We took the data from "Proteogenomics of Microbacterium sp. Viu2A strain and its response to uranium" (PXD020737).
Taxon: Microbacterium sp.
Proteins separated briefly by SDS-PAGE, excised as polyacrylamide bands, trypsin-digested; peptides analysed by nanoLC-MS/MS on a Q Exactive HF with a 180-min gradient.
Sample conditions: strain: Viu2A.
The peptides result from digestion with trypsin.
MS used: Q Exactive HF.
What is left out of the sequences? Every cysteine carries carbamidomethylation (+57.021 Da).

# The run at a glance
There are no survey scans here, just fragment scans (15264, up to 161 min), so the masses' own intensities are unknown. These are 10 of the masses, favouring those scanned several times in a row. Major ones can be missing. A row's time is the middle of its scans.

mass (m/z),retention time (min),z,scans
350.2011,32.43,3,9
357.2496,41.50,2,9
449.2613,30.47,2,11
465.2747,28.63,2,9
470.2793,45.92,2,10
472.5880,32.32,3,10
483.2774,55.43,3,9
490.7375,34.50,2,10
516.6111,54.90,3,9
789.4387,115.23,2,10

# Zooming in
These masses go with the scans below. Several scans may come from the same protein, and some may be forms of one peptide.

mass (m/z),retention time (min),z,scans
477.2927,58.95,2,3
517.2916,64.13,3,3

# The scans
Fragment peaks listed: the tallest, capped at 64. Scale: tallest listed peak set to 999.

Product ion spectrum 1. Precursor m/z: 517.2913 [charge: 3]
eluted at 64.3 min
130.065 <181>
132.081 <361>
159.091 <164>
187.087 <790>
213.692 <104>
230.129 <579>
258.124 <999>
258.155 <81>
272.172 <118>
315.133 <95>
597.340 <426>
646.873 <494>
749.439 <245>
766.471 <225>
Ion assignments: no ion series assigned
Proposed sequence: DSAVAAAQRIHAALR 60%

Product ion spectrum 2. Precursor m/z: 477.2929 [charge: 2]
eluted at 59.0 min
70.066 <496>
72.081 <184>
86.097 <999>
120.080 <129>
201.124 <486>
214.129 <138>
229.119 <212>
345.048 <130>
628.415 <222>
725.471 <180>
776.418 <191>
Ion assignments:
70.066: immonium P
72.081: immonium V
86.097: immonium L/I
201.124: a2
229.119: b2
628.415: y6
725.471: y7
Proposed sequence: VEPGALLVR 90%

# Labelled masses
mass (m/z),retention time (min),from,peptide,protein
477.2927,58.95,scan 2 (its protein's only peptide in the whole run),VEPGALLVR,Sphingosine kinase (A0A4Y4B5I1) (rests on one peptide)
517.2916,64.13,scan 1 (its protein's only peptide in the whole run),DSAVAAAQRIHAALR (uncertain),"AraC family transcriptional regulator (A0A4Y3QIM8), if the peptide is right (rests on one peptide)"